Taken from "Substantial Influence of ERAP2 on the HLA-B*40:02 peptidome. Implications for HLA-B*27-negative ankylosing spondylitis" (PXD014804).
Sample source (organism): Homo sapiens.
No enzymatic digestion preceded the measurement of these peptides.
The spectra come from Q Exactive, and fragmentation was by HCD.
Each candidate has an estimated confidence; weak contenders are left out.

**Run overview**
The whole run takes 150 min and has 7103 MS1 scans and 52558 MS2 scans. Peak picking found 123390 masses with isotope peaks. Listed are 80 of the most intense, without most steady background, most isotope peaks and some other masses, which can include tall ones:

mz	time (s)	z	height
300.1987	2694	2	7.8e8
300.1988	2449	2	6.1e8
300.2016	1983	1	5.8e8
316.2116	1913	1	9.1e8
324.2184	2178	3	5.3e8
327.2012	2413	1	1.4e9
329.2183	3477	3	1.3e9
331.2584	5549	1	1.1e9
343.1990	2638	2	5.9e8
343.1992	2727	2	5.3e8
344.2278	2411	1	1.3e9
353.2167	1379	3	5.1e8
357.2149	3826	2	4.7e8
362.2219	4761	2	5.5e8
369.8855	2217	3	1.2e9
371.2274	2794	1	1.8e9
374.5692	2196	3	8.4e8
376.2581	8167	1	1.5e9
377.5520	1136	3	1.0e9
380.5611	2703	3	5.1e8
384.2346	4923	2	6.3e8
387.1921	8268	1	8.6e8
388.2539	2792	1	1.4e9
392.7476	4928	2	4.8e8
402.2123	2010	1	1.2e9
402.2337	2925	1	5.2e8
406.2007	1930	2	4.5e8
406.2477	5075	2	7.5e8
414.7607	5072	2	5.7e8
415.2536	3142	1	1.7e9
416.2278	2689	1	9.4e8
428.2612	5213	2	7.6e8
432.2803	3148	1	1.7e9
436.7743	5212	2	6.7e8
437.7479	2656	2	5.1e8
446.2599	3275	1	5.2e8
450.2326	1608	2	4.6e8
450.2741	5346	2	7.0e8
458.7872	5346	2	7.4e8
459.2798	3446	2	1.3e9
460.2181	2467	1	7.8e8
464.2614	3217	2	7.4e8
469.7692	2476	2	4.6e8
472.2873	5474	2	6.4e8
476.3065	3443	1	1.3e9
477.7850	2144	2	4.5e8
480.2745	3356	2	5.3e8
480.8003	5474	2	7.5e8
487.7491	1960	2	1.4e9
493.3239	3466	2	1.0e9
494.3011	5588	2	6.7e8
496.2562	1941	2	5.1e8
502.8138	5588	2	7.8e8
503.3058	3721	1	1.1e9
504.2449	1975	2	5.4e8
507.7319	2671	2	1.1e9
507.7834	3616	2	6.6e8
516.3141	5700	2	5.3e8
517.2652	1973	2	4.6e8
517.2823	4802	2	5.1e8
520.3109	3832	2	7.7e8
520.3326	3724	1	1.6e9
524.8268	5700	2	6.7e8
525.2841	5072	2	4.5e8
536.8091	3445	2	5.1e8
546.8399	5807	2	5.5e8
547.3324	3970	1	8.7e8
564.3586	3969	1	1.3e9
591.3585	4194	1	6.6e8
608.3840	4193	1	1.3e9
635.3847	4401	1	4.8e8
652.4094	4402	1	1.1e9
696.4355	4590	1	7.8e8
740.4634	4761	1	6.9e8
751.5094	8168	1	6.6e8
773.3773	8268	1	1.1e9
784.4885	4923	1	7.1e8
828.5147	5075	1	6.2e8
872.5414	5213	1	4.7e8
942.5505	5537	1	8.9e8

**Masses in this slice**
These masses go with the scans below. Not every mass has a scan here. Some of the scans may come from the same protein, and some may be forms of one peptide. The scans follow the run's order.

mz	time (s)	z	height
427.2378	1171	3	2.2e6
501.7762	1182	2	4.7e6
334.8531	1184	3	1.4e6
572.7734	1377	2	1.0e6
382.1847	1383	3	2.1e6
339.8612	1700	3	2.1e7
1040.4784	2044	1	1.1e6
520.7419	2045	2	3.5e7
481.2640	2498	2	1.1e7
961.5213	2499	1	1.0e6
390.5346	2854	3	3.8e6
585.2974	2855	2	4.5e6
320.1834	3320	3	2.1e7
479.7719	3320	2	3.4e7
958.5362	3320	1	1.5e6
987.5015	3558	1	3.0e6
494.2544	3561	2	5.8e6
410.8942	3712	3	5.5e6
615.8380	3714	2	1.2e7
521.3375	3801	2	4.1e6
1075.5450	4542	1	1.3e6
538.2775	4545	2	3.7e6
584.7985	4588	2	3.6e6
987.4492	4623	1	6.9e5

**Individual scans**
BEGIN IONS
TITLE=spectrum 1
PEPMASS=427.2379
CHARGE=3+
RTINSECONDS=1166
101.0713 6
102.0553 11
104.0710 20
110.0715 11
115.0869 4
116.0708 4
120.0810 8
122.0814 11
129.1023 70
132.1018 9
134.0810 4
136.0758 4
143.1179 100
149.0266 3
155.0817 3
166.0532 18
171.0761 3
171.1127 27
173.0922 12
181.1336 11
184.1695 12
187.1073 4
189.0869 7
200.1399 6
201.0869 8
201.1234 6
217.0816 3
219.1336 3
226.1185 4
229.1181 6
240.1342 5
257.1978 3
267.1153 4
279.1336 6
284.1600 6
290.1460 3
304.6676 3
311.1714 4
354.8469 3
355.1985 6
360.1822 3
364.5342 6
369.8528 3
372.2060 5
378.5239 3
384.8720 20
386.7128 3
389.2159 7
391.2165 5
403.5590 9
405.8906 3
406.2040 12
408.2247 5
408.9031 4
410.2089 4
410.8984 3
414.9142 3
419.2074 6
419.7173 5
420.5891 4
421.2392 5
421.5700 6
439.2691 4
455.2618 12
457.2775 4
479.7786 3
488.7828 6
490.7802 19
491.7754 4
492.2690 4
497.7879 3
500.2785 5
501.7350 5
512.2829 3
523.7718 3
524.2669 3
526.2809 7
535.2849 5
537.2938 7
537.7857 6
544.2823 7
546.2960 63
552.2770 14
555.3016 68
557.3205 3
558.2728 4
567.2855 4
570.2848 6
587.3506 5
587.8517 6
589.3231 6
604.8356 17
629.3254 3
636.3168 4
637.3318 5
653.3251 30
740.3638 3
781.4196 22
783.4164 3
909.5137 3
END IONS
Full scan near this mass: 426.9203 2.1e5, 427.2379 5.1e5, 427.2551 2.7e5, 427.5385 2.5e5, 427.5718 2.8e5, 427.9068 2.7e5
Peak identities: none
Matches: unassigned

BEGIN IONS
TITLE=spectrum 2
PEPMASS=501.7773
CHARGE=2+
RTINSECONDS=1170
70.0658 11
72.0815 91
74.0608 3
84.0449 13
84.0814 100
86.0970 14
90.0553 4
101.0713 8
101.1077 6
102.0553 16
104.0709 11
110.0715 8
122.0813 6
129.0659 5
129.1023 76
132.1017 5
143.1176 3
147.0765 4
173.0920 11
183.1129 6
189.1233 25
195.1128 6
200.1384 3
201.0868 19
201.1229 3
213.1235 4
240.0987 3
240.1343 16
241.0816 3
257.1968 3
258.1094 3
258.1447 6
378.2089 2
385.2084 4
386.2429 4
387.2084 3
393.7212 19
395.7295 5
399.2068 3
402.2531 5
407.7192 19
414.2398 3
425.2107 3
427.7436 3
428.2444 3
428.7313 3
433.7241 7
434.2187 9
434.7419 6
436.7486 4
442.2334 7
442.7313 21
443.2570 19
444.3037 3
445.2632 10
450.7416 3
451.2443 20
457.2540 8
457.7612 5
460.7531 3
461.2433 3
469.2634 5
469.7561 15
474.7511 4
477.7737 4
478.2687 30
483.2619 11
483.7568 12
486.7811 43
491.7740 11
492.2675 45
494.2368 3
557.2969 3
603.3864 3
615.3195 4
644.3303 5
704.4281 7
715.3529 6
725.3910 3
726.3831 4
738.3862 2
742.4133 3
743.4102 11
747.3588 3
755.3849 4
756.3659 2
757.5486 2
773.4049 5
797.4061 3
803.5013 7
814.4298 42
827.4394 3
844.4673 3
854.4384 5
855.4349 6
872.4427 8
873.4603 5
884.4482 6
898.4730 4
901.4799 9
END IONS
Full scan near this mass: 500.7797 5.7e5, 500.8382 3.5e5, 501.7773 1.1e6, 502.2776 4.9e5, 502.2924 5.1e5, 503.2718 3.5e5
Peak identities: 72.0815 is Imm-V; 84.0449 is Imm-E-H2O; 84.0814 is Imm-K-NH3; 90.0553 is y1+; 101.1077 is a1+; 102.0553 is Imm-E; 189.1233 is y2+; 240.1343 is b2-H2O+; 258.1447 is b2+; 386.2429 is b3+; 399.2068 is b7-NH3++; 407.7192 is b7++; 457.2540 is b8++; 644.3303 is b5+; 797.4061 is b7-NH3+; 814.4298 is b7+
Matches:
1. KEKEEAVVA - very high

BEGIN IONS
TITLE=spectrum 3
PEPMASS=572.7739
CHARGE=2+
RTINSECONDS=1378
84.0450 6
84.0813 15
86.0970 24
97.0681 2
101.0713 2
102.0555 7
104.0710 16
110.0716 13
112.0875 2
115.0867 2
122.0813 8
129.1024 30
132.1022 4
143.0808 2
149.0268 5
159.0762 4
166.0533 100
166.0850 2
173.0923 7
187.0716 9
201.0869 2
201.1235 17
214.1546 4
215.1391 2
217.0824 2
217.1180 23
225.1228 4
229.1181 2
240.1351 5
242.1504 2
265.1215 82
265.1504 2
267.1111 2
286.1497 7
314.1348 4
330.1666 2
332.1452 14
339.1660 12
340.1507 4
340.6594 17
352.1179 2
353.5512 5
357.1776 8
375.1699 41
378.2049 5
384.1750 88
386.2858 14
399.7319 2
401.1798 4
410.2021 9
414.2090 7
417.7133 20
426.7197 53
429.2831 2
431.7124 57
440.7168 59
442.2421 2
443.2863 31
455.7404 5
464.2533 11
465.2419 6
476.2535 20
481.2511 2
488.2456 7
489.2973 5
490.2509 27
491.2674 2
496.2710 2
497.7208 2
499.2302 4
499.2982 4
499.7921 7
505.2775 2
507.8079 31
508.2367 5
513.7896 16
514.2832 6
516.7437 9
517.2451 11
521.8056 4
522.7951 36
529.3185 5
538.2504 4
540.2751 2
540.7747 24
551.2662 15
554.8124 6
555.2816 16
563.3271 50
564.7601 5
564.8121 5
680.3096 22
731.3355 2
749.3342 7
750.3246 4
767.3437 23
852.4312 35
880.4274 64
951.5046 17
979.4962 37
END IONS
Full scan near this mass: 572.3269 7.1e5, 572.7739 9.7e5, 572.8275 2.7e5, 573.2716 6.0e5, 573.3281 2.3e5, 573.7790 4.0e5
Peak identities: 84.0450 is Imm-E-H2O; 86.0970 is Imm-L/I; 101.0713 is Imm-Q; 102.0555 is Imm-E; 110.0716 is Imm-H; 112.0875 is Imm-R-NH3; 166.0533 is y1+; 201.1235 is y2-CH4SO+; 217.0824 is int(ES); 265.1215 is y2+; 267.1111 is int(HE); 286.1497 is b2+; 330.1666 is int(ESI); 332.1452 is b5-NH3++; 340.6594 is b5++; 375.1699 is b6-H2O++; 378.2049 is y3+; 384.1750 is b6++; 414.2090 is b3+; 431.7124 is b7-H2O++; 440.7168 is b7++; 465.2419 is y4+; 481.2511 is b8-H2O++; 490.2509 is b8++; 540.7747 is p-CH4SO++; 551.2662 is b4+; 680.3096 is b5+; 731.3355 is y6+; 749.3342 is b6-H2O+; 767.3437 is b6+; 852.4312 is a7+; 880.4274 is b7+; 951.5046 is a8+; 979.4962 is b8+
Matches:
1. REQHESIVM[Oxidation] - very high

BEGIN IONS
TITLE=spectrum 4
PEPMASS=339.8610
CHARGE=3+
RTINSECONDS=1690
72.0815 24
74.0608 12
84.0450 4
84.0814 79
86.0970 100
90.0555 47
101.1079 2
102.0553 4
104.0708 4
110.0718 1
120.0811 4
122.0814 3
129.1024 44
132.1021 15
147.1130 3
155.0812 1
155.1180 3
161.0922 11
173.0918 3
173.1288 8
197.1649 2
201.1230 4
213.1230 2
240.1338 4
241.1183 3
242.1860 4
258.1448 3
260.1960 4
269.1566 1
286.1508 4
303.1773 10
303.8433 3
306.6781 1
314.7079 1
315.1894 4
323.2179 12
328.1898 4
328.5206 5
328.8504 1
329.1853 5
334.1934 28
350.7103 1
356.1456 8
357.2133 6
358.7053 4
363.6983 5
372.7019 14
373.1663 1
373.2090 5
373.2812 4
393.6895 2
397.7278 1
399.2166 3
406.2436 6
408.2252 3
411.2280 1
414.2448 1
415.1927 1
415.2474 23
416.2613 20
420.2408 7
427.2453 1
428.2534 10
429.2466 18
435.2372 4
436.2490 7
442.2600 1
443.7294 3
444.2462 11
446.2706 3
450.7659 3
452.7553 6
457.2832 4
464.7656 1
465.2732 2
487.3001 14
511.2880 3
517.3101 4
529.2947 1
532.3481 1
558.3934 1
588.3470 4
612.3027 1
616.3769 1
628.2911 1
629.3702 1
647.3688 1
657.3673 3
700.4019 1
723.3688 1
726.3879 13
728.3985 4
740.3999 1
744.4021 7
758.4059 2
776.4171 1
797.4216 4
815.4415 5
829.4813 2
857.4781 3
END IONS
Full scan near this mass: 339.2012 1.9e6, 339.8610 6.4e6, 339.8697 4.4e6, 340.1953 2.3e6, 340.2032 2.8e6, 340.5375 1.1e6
Peak identities: 72.0815 is Imm-V; 84.0450 is Imm-E-H2O; 84.0814 is Imm-K-NH3; 86.0970 is Imm-L/I; 90.0555 is y1+; 101.1079 is a1+; 102.0553 is Imm-E; 161.0922 is y2+; 240.1338 is b2-H2O+; 241.1183 is b2-NH3+; 258.1448 is b2+; 329.1853 is b6++; 357.2133 is int(GVSL); 363.6983 is b7-H2O++; 372.7019 is b7++; 414.2448 is b3+; 420.2408 is b8-H2O++; 429.2466 is b8++; 442.2600 is y5-H2O+; 464.7656 is b9++; 629.3702 is a6+; 657.3673 is b6+; 726.3879 is b7-H2O+; 744.4021 is b7+; 857.4781 is b8+
Matches:
1. KERSGVSLAA - very high

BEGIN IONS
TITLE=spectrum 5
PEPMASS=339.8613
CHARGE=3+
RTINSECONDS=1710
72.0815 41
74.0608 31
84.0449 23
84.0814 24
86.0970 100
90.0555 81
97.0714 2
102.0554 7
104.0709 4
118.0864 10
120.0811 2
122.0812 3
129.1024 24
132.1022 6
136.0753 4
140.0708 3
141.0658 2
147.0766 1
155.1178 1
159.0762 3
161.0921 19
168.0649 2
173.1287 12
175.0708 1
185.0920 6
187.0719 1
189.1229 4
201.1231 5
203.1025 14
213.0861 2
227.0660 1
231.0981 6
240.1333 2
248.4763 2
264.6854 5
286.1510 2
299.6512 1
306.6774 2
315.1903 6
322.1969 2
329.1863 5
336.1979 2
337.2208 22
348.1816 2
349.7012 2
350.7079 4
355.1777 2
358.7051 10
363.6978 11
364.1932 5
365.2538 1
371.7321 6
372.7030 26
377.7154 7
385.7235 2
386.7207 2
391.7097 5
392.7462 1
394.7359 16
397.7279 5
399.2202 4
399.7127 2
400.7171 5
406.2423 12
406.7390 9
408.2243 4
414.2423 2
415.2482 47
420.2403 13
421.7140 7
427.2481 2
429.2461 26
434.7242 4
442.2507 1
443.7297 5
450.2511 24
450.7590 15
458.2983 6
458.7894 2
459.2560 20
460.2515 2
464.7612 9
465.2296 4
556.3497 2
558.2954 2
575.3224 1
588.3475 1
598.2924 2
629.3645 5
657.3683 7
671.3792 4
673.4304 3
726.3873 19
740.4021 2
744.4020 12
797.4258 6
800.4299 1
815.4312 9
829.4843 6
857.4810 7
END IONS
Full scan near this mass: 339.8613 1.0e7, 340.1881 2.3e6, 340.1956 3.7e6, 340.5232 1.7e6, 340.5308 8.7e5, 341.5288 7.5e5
The same precursor as scan 4 and at about the same time. The peaks in common include that scan's b6++, b7+, b7++, b8+, b8++, b9++, y1+ and y2+.
Peak identities: 72.0815 is Imm-V; 84.0449 is Imm-E-H2O; 84.0814 is Imm-K-NH3; 86.0970 is Imm-L/I; 90.0555 is y1+; 102.0554 is Imm-E; 161.0921 is y2+; 173.1287 is int(SL-CO); 201.1231 is int(SL); 240.1333 is b2-H2O+; 286.1510 is int(ER); 329.1863 is b6++; 363.6978 is b7-H2O++; 364.1932 is b7-NH3++; 372.7030 is b7++; 414.2423 is b3+; 420.2403 is b8-H2O++; 429.2461 is b8++; 464.7612 is b9++; 558.2954 is b5+; 657.3683 is b6+; 726.3873 is b7-H2O+; 744.4020 is b7+; 829.4843 is a8+; 857.4810 is b8+
Matches:
1. KERSGVSLAA - very high

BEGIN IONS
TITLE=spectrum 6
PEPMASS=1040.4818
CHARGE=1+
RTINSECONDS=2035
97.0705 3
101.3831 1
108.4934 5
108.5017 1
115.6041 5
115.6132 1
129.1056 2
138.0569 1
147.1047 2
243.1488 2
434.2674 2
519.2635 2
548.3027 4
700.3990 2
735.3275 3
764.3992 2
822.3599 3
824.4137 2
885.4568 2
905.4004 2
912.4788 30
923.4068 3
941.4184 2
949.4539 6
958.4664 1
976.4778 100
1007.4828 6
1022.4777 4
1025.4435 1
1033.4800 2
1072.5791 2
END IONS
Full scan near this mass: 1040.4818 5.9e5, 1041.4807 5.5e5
Peak identities: 548.3027 is y6+; 735.3275 is b7+; 822.3599 is b8+; 824.4137 is y8+; 905.4004 is b9-H2O+; 923.4068 is b9+; 1022.4777 is p-H2O+
Matches:
1. SEFEGGKSTV - high

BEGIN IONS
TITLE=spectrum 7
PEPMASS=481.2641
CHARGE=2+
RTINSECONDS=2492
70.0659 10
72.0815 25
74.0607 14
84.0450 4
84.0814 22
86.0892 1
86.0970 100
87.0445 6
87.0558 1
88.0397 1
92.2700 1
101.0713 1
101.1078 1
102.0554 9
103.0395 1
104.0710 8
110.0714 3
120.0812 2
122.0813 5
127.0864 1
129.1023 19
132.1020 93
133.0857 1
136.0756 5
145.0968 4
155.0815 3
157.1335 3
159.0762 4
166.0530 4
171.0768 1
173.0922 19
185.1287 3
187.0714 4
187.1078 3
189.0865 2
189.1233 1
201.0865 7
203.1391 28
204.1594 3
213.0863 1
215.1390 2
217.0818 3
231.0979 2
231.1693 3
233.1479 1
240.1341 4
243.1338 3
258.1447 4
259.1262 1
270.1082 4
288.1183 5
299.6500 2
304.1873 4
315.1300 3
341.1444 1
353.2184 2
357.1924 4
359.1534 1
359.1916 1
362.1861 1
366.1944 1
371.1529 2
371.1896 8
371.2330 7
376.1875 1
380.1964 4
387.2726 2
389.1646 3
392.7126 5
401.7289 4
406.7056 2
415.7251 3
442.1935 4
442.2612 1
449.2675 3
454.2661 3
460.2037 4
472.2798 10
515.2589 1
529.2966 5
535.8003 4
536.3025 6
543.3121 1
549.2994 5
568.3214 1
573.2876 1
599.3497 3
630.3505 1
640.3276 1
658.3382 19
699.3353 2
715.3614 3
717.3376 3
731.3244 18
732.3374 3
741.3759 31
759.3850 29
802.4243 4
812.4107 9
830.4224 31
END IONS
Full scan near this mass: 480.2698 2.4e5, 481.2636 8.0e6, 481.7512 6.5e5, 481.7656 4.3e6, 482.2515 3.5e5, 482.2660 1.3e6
Peak identities: 74.0607 is Imm-T; 84.0450 is Imm-E-H2O; 84.0814 is Imm-K-NH3; 86.0970 is Imm-L/I; 101.1078 is a1+; 102.0554 is Imm-E; 132.1020 is y1+; 145.0968 is int(TA-CO); 155.0815 is int(TA-H2O); 159.0762 is int(TG); 173.0922 is int(TA); 185.1287 is y2-H2O+; 187.0714 is int(GE); 203.1391 is y2+; 213.0863 is int(ET-H2O); 215.1390 is int(IT); 231.0979 is int(ET); 240.1341 is b2-H2O+; 243.1338 is int(EI); 258.1447 is b2+; 270.1082 is int(TGE-H2O); 288.1183 is int(TGE); 304.1873 is y3+; 353.2184 is b3-H2O+; 359.1534 is int(GETA); 371.1896 is b7-H2O++; 371.2330 is b3+; 380.1964 is b7++; 389.1646 is int(TGET); 406.7056 is b8-H2O++; 454.2661 is b4-H2O+; 472.2798 is b4+; 529.2966 is b5+; 573.2876 is y6-H2O+; 640.3276 is b6-H2O+; 658.3382 is b6+; 741.3759 is b7-H2O+; 759.3850 is b7+; 812.4107 is b8-H2O+; 830.4224 is b8+
Matches:
1. KEITGETAL - very high

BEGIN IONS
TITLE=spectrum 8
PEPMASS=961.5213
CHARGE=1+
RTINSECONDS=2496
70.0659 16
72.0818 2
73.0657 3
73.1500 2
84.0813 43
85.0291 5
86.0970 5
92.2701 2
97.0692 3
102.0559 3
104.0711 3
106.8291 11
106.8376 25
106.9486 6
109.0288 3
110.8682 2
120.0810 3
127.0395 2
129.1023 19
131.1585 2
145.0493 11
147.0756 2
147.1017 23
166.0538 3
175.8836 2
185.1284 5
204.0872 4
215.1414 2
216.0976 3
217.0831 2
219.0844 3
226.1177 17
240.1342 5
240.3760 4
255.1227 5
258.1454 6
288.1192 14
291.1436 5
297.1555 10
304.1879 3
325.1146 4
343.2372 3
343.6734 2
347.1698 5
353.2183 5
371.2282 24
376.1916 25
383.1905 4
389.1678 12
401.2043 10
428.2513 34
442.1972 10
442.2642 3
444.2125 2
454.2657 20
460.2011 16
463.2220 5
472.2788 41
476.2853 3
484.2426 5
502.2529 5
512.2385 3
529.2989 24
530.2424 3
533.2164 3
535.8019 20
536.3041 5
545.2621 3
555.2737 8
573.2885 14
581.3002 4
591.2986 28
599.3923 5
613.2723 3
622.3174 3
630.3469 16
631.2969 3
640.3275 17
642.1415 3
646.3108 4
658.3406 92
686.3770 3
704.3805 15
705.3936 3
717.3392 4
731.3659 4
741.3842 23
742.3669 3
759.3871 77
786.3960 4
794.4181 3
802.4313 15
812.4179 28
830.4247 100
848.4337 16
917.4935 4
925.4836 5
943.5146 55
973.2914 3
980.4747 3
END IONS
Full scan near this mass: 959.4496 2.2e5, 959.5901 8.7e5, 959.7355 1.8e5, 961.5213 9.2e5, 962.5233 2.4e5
The same neutral mass as scan 7, at another charge and at about the same time. The peaks in common include scan 7's b2+, b3+, b4+, b5+, b6+, b7+, b8+ and y3+.
Peak identities: 84.0813 is Imm-K-NH3; 86.0970 is Imm-L/I; 102.0559 is Imm-E; 185.1284 is y2-H2O+; 258.1454 is b2+; 288.1192 is int(TGE); 304.1879 is y3+; 343.2372 is a3+; 371.2282 is b3+; 389.1678 is int(TGET); 401.2043 is int(EITG); 454.2657 is b4-H2O+; 472.2788 is b4+; 529.2989 is b5+; 573.2885 is y6-H2O+; 591.2986 is y6+; 630.3469 is a6+; 640.3275 is b6-H2O+; 658.3406 is b6+; 686.3770 is y7-H2O+; 704.3805 is y7+; 741.3842 is b7-H2O+; 742.3669 is b7-NH3+; 759.3871 is b7+; 802.4313 is a8+; 812.4179 is b8-H2O+; 830.4247 is b8+; 943.5146 is p-H2O+
Matches:
1. KEITGETAL - very high

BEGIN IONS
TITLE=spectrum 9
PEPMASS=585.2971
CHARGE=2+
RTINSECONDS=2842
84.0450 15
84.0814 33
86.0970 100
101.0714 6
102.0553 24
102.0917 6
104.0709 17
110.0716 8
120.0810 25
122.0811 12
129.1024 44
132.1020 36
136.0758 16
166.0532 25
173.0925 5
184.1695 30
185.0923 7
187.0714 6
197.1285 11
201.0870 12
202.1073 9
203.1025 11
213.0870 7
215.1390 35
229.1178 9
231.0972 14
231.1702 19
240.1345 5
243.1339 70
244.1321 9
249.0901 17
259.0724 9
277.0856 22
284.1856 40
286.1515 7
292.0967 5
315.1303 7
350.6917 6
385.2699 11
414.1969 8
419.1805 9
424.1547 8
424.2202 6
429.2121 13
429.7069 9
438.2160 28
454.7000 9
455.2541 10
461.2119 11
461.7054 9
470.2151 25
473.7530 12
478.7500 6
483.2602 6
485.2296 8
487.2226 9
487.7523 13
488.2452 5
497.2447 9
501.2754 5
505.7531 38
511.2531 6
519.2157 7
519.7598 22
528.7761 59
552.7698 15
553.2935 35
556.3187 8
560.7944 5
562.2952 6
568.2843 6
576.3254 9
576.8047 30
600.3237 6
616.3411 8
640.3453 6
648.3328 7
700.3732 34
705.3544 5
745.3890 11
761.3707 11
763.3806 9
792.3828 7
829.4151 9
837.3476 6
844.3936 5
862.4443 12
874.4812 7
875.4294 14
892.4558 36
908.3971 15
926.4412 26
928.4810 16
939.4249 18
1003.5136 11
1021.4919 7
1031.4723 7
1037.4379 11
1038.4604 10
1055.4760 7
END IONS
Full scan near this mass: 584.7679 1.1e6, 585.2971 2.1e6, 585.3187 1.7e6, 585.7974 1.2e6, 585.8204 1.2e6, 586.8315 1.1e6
Peak identities: 84.0450 is Imm-E-H2O; 84.0814 is Imm-K-NH3; 86.0970 is Imm-L/I; 102.0553 is Imm-E; 120.0810 is Imm-F; 132.1020 is y1+; 231.1702 is y2+; 244.1321 is b2+; 461.2119 is b8-H2O++; 461.7054 is b8-NH3++; 470.2151 is b8++; 483.2602 is b4-H2O+; 501.2754 is b4+; 519.7598 is b9++; 648.3328 is b5+; 705.3544 is b6+; 792.3828 is b7+; 875.4294 is b8-CH4SO+; 939.4249 is b8+
Matches:
1. KDKEFGSM[Oxidation]VL - very high
Likely co-fragmented peptide: M[Oxidation]EFERQAEI [z=2] - 277.0856 is b2+; 424.1547 is b3+; 616.3411 is y5+; 745.3890 is y6+; 892.4558 is y7+; 908.3971 is b7+; 1021.4919 is y8+; 1037.4379 is b8+

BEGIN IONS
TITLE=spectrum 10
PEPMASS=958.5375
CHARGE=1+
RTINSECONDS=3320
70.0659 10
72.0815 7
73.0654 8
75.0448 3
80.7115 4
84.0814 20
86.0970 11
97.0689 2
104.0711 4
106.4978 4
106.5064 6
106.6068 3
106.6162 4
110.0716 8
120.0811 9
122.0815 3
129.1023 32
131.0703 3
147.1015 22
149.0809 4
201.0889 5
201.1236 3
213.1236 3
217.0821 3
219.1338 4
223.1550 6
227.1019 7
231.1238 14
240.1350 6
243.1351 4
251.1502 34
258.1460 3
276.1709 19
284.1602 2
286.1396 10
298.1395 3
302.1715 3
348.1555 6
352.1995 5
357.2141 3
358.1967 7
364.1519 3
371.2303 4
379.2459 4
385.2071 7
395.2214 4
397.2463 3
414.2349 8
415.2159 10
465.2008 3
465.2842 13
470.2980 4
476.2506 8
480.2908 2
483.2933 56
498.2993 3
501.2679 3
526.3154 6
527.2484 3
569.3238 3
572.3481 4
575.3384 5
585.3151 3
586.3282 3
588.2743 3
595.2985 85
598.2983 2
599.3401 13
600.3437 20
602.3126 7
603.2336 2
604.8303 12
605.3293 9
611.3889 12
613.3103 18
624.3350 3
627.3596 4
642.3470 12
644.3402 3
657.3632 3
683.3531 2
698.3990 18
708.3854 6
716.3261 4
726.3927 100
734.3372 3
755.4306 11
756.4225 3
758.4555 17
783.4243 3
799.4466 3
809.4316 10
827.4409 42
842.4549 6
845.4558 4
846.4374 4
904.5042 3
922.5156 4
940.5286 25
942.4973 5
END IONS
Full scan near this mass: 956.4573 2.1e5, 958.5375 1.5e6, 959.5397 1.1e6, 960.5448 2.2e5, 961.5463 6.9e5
Peak identities: 84.0814 is Imm-K-NH3; 86.0970 is Imm-L/I; 110.0716 is Imm-H; 120.0811 is Imm-F; 201.0889 is b2+; 223.1550 is int(HL-CO); 251.1502 is int(HL); 276.1709 is int(FK); 348.1555 is b3+; 352.1995 is int(HLT); 379.2459 is int(KHL); 465.2842 is y4-H2O+; 476.2506 is b4+; 480.2908 is int(KHLT); 483.2933 is y4+; 526.3154 is int(FKHL); 585.3151 is a5+; 595.2985 is b5-H2O+; 611.3889 is y5+; 613.3103 is b5+; 698.3990 is a6+; 708.3854 is b6-H2O+; 726.3927 is b6+; 758.4555 is y6+; 799.4466 is a7+; 809.4316 is b7-H2O+; 827.4409 is b7+; 940.5286 is p-H2O+
Matches:
1. AEFKHLTL - very high

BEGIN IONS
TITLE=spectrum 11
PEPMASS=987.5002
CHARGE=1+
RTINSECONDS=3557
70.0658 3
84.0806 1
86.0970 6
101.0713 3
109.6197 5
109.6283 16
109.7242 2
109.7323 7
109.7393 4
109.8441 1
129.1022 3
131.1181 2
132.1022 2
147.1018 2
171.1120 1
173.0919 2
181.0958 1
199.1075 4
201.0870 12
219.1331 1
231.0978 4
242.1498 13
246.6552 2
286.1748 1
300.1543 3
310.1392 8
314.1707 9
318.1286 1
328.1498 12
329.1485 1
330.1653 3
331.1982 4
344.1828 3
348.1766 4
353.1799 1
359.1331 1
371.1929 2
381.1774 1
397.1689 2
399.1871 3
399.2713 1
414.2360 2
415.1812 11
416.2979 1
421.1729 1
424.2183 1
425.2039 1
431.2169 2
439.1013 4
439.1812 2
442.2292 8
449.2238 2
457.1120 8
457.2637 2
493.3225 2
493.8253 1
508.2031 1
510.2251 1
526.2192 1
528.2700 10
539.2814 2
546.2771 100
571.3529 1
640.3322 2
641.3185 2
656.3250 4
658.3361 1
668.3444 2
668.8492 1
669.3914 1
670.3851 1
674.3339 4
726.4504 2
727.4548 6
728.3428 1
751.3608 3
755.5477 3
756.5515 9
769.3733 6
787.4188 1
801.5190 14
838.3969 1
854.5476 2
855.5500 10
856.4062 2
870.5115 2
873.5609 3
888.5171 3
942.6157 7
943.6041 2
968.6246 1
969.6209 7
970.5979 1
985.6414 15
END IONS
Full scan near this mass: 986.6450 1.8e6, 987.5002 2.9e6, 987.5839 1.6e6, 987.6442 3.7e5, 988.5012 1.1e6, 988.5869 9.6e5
Peak identities: 70.0658 is Imm-P; 86.0970 is Imm-L/I; 101.0713 is Imm-Q; 132.1022 is y1+; 171.1120 is int(PT-CO); 173.0919 is a2+; 181.0958 is int(PT-H2O); 199.1075 is int(PT); 201.0870 is b2+; 219.1331 is y2+; 231.0978 is int(TE); 242.1498 is int(LQ); 286.1748 is a3+; 310.1392 is int(PTE-H2O); 314.1707 is b3+; 318.1286 is int(TES); 328.1498 is int(PTE); 330.1653 is y3-H2O+; 348.1766 is y3+; 353.1799 is int(ELQ-H2O); 371.1929 is int(ELQ); 414.2360 is a4+; 415.1812 is int(PTES); 424.2183 is b4-H2O+; 425.2039 is b4-NH3+; 431.2169 is y4-H2O+; 442.2292 is b4+; 449.2238 is y4+; 528.2700 is y5-H2O+; 539.2814 is b5+; 546.2771 is y5+; 640.3322 is b6+; 656.3250 is y6-H2O+; 674.3339 is y6+; 751.3608 is b7-H2O+; 769.3733 is b7+; 787.4188 is y7+; 838.3969 is b8-H2O+; 856.4062 is b8+
Matches:
1. AELQPTESL - very high

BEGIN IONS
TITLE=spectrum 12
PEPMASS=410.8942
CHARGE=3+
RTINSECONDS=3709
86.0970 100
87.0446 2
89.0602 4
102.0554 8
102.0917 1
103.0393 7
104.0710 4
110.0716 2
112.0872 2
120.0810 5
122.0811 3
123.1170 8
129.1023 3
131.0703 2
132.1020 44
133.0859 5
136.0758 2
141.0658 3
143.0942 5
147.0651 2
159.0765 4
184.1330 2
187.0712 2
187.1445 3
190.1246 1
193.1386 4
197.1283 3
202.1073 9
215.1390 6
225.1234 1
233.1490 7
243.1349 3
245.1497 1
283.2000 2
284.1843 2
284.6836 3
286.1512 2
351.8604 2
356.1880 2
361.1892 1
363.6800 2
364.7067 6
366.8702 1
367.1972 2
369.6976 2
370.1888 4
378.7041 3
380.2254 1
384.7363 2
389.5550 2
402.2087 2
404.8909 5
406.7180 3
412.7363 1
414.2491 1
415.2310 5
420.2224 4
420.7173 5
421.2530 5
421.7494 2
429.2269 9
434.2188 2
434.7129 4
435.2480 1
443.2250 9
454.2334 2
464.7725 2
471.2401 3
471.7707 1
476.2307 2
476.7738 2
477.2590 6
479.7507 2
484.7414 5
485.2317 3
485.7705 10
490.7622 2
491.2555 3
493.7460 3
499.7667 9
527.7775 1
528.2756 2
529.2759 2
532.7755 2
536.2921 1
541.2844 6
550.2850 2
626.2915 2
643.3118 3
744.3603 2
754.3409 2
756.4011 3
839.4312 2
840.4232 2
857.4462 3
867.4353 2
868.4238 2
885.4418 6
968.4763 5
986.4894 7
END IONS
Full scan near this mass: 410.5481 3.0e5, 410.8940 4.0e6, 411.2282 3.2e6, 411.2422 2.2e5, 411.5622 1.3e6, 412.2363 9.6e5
Peak identities: 86.0970 is Imm-L/I; 102.0554 is Imm-E; 112.0872 is Imm-R-NH3; 132.1020 is y1+; 215.1390 is y2-H2O+; 225.1234 is int(LE-H2O); 233.1490 is y2+; 243.1349 is int(LE); 286.1512 is b2+; 369.6976 is b6-H2O++; 370.1888 is b6-NH3++; 378.7041 is b6++; 404.8909 is p-H2O+++; 414.2491 is b3+; 434.2188 is b7-H2O++; 434.7129 is b7-NH3++; 443.2250 is b7++; 490.7622 is b8-H2O++; 491.2555 is b8-NH3++; 499.7667 is b8++; 529.2759 is b4+; 541.2844 is b9-H2O++; 626.2915 is b5-NH3+; 643.3118 is b5+; 756.4011 is b6+; 857.4462 is a7+; 867.4353 is b7-H2O+; 868.4238 is b7-NH3+; 885.4418 is b7+
Matches:
1. REKDNLELTL - very high

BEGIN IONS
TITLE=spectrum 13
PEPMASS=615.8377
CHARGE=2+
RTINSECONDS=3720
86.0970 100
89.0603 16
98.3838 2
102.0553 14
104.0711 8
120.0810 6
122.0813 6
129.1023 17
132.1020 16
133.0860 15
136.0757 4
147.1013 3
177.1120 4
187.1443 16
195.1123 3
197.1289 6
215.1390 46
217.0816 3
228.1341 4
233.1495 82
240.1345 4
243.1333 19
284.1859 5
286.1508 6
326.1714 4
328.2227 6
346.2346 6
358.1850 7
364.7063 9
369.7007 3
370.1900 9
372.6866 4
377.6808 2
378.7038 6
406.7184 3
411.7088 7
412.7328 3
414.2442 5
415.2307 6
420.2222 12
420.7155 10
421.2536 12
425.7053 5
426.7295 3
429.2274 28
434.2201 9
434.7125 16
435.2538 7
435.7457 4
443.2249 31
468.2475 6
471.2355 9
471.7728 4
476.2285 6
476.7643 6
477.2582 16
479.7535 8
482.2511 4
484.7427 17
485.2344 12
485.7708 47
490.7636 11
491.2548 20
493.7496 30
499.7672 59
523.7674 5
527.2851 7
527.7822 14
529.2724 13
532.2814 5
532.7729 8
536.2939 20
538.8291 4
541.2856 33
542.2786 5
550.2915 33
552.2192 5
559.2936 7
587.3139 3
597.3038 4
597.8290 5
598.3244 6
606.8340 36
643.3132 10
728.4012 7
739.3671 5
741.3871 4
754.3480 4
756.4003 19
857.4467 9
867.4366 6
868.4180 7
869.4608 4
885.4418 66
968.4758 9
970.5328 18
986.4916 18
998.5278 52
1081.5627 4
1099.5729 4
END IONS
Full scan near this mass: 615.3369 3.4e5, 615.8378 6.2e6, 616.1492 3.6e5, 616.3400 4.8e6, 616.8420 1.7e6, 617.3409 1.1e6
The same neutral mass as scan 12, at another charge and at about the same time. The peaks in common include scan 12's b5+, b6+, b6++, b7+, b7++, b8++, y1+ and y2+.
Peak identities: 86.0970 is Imm-L/I; 102.0553 is Imm-E; 132.1020 is y1+; 215.1390 is y2-H2O+; 228.1341 is int(NL); 233.1495 is y2+; 243.1333 is int(LE); 286.1508 is b2+; 328.2227 is y3-H2O+; 346.2346 is y3+; 369.7007 is b6-H2O++; 370.1900 is b6-NH3++; 378.7038 is b6++; 414.2442 is b3+; 434.2201 is b7-H2O++; 434.7125 is b7-NH3++; 443.2249 is b7++; 490.7636 is b8-H2O++; 491.2548 is b8-NH3++; 499.7672 is b8++; 529.2724 is b4+; 541.2856 is b9-H2O++; 550.2915 is b9++; 606.8340 is p-H2O++; 643.3132 is b5+; 728.4012 is a6+; 739.3671 is b6-NH3+; 756.4003 is b6+; 857.4467 is a7+; 867.4366 is b7-H2O+; 868.4180 is b7-NH3+; 885.4418 is b7+; 970.5328 is a8+; 998.5278 is b8+; 1081.5627 is b9-H2O+; 1099.5729 is b9+
Matches:
1. REKDNLELTL - very high

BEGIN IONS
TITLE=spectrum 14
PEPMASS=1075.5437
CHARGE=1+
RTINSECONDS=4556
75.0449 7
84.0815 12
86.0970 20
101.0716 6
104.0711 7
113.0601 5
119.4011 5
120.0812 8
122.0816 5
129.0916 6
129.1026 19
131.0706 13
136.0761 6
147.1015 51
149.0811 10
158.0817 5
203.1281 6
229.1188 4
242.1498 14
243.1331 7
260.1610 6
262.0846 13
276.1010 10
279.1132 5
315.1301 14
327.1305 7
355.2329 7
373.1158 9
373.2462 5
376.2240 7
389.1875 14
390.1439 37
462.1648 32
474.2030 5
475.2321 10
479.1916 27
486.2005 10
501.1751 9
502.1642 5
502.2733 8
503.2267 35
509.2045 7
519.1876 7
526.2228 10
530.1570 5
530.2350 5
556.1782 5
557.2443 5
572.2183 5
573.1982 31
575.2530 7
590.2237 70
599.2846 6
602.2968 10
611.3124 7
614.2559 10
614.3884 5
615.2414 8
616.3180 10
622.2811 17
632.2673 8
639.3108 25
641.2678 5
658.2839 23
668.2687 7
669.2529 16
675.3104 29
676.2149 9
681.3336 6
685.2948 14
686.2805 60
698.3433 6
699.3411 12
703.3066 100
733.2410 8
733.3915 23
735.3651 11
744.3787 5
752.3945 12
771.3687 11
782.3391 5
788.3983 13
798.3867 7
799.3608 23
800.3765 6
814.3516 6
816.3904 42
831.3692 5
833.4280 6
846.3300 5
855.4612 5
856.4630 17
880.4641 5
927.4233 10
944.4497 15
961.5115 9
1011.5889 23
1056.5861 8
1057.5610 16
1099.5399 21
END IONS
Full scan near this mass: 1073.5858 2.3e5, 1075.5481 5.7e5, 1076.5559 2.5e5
Peak identities: 86.0970 is Imm-L/I; 101.0716 is Imm-Q; 242.1498 is y2-H2O+; 260.1610 is y2+; 315.1301 is b3+; 355.2329 is y3-H2O+; 373.2462 is y3+; 389.1875 is int(M[Oxidation]QI); 390.1439 is int(NM[Oxidation]Q); 462.1648 is b4+; 503.2267 is int(NM[Oxidation]QI); 519.1876 is int(ENM[Oxidation]Q); 526.2228 is b5-CH4SO+; 572.2183 is b5-H2O+; 573.1982 is b5-NH3+; 590.2237 is b5+; 614.3884 is y5+; 639.3108 is b6-CH4SO+; 675.3104 is a6+; 685.2948 is b6-H2O+; 686.2805 is b6-NH3+; 703.3066 is b6+; 752.3945 is b7-CH4SO+; 788.3983 is a7+; 798.3867 is b7-H2O+; 799.3608 is b7-NH3+; 816.3904 is b7+; 927.4233 is b8-NH3+; 944.4497 is b8+
Matches:
1. AENM[Oxidation]QIIQL - very high

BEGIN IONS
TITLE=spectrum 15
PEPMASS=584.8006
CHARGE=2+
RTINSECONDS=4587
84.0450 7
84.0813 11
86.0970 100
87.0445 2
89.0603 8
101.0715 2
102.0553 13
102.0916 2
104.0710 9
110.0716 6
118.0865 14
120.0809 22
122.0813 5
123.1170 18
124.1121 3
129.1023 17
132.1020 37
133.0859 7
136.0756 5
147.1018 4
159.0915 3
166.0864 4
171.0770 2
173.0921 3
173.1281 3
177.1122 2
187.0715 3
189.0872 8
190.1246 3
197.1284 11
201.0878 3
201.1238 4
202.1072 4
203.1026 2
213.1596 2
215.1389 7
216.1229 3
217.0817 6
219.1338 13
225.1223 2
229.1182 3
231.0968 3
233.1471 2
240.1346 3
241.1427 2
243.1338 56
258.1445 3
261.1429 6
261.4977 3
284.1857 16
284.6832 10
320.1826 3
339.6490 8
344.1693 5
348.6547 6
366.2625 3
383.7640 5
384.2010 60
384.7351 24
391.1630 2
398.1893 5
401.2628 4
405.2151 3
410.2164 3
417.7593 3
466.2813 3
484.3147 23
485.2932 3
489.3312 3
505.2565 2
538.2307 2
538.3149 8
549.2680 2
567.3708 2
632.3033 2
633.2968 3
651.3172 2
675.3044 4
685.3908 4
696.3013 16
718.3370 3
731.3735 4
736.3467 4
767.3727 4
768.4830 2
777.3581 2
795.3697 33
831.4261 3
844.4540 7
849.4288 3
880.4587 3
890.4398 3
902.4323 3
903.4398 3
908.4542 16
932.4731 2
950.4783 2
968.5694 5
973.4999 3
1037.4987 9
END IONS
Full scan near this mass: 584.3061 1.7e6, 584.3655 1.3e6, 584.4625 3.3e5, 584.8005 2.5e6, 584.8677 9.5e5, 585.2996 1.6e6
Peak identities: 84.0450 is Imm-E-H2O; 84.0813 is Imm-K-NH3; 86.0970 is Imm-L/I; 102.0553 is Imm-E; 120.0809 is Imm-F; 132.1020 is y1+; 213.1596 is int(VL); 240.1346 is b2-H2O+; 243.1338 is y2-H2O+; 258.1445 is b2+; 261.1429 is y2+; 339.6490 is b6-H2O++; 348.6547 is b6++; 391.1630 is int(GSM[Oxidation]V); 398.1893 is b7++; 405.2151 is b3+; 549.2680 is b5+; 632.3033 is b6-CH4SO+; 696.3013 is b6+; 731.3735 is b7-CH4SO+; 767.3727 is a7+; 777.3581 is b7-H2O+; 795.3697 is b7+; 844.4540 is b8-CH4SO+; 880.4587 is a8+; 890.4398 is b8-H2O+; 908.4542 is b8+; 973.4999 is b9-CH4SO+; 1037.4987 is b9+
Matches:
1. KEFGSM[Oxidation]VLEL - very high

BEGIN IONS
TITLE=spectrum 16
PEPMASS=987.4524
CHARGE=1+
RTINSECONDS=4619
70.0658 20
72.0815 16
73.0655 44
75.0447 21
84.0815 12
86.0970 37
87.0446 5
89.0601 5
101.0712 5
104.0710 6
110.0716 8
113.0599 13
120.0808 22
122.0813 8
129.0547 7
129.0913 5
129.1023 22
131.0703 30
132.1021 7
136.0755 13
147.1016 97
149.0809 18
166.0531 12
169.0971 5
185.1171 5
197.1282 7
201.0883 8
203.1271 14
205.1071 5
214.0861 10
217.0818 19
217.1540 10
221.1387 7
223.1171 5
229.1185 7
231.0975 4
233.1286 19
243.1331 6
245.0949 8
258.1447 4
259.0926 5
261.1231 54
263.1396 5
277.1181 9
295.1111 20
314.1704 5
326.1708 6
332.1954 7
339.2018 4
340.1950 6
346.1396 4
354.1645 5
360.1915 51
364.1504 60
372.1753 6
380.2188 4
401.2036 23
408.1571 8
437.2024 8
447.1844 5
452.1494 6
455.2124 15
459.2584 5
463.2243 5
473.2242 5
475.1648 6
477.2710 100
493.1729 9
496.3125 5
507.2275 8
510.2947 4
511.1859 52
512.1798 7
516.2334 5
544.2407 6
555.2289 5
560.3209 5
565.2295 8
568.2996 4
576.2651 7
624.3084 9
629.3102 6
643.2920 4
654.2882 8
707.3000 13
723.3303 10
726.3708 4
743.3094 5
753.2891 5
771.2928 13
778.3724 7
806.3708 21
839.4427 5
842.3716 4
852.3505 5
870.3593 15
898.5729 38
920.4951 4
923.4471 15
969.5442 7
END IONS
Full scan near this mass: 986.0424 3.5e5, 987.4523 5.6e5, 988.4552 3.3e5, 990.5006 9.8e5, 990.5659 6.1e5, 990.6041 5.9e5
Peak identities: 70.0658 is Imm-P; 72.0815 is Imm-V; 120.0808 is Imm-F; 136.0755 is Imm-Y; 217.0818 is b2+; 217.1540 is y2+; 360.1915 is int(PYV); 364.1504 is b3+; 380.2188 is y3+; 408.1571 is int(M[Oxidation]PY); 447.1844 is b4-CH4SO+; 459.2584 is y4-H2O+; 477.2710 is y4+; 493.1729 is b4-H2O+; 507.2275 is int(M[Oxidation]PYV); 511.1859 is b4+; 544.2407 is b5-CH4SO+; 555.2289 is int(FM[Oxidation]PY); 624.3084 is y5+; 707.3000 is b6-CH4SO+; 743.3094 is a6+; 753.2891 is b6-H2O+; 771.2928 is b6+; 806.3708 is b7-CH4SO+; 852.3505 is b7-H2O+; 923.4471 is p-CH4SO+
Matches:
1. SEFM[Oxidation]PYVV - very high

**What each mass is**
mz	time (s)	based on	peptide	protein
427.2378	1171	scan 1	no label	-
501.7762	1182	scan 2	KEKEEAVVA	RBM42
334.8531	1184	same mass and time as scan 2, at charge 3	KEKEEAVVA	RBM42
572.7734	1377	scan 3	REQHESIVM[Oxidation]	CEP152
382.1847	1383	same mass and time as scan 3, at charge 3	REQHESIVM[Oxidation]	CEP152
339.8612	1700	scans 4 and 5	KERSGVSLAA	H1-4 (or a close relative)
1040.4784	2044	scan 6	SEFEGGKSTV	NUP88
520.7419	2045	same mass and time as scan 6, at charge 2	SEFEGGKSTV	NUP88
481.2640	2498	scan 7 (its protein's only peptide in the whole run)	KEITGETAL	INTS6L (rests on one peptide)
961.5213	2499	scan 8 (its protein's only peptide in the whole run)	KEITGETAL	INTS6L (rests on one peptide)
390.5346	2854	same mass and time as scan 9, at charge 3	KDKEFGSM[Oxidation]VL	RFC5
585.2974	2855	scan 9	KDKEFGSM[Oxidation]VL	RFC5
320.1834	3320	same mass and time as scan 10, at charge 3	AEFKHLTL	STAT3
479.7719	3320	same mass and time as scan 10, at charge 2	AEFKHLTL	STAT3
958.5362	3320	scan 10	AEFKHLTL	STAT3
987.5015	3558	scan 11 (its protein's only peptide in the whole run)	AELQPTESL	KANSL2 (rests on one peptide)
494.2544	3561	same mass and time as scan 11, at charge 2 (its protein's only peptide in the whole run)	AELQPTESL	KANSL2 (rests on one peptide)
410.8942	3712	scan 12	REKDNLELTL	CEP152
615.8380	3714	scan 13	REKDNLELTL	CEP152
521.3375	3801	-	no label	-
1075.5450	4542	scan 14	AENM[Oxidation]QIIQL	CEP152
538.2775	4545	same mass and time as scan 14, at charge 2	AENM[Oxidation]QIIQL	CEP152
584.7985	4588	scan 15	KEFGSM[Oxidation]VLEL	RFC5
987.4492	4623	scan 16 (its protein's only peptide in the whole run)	SEFM[Oxidation]PYVV	PALS2 (rests on one peptide)

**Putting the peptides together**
- Scans 3, 12, 13 and 14: 3 peptides of Centrosomal protein of 152 kDa (CEP152, O94986). These scans cover residues 233-241, 356-364 and 738-747 of its 1710 residues.
- Scans 9 and 15: 2 peptides of Replication factor C subunit 5 (RFC5, P40937). These scans cover residues 79-90 of its 340 residues.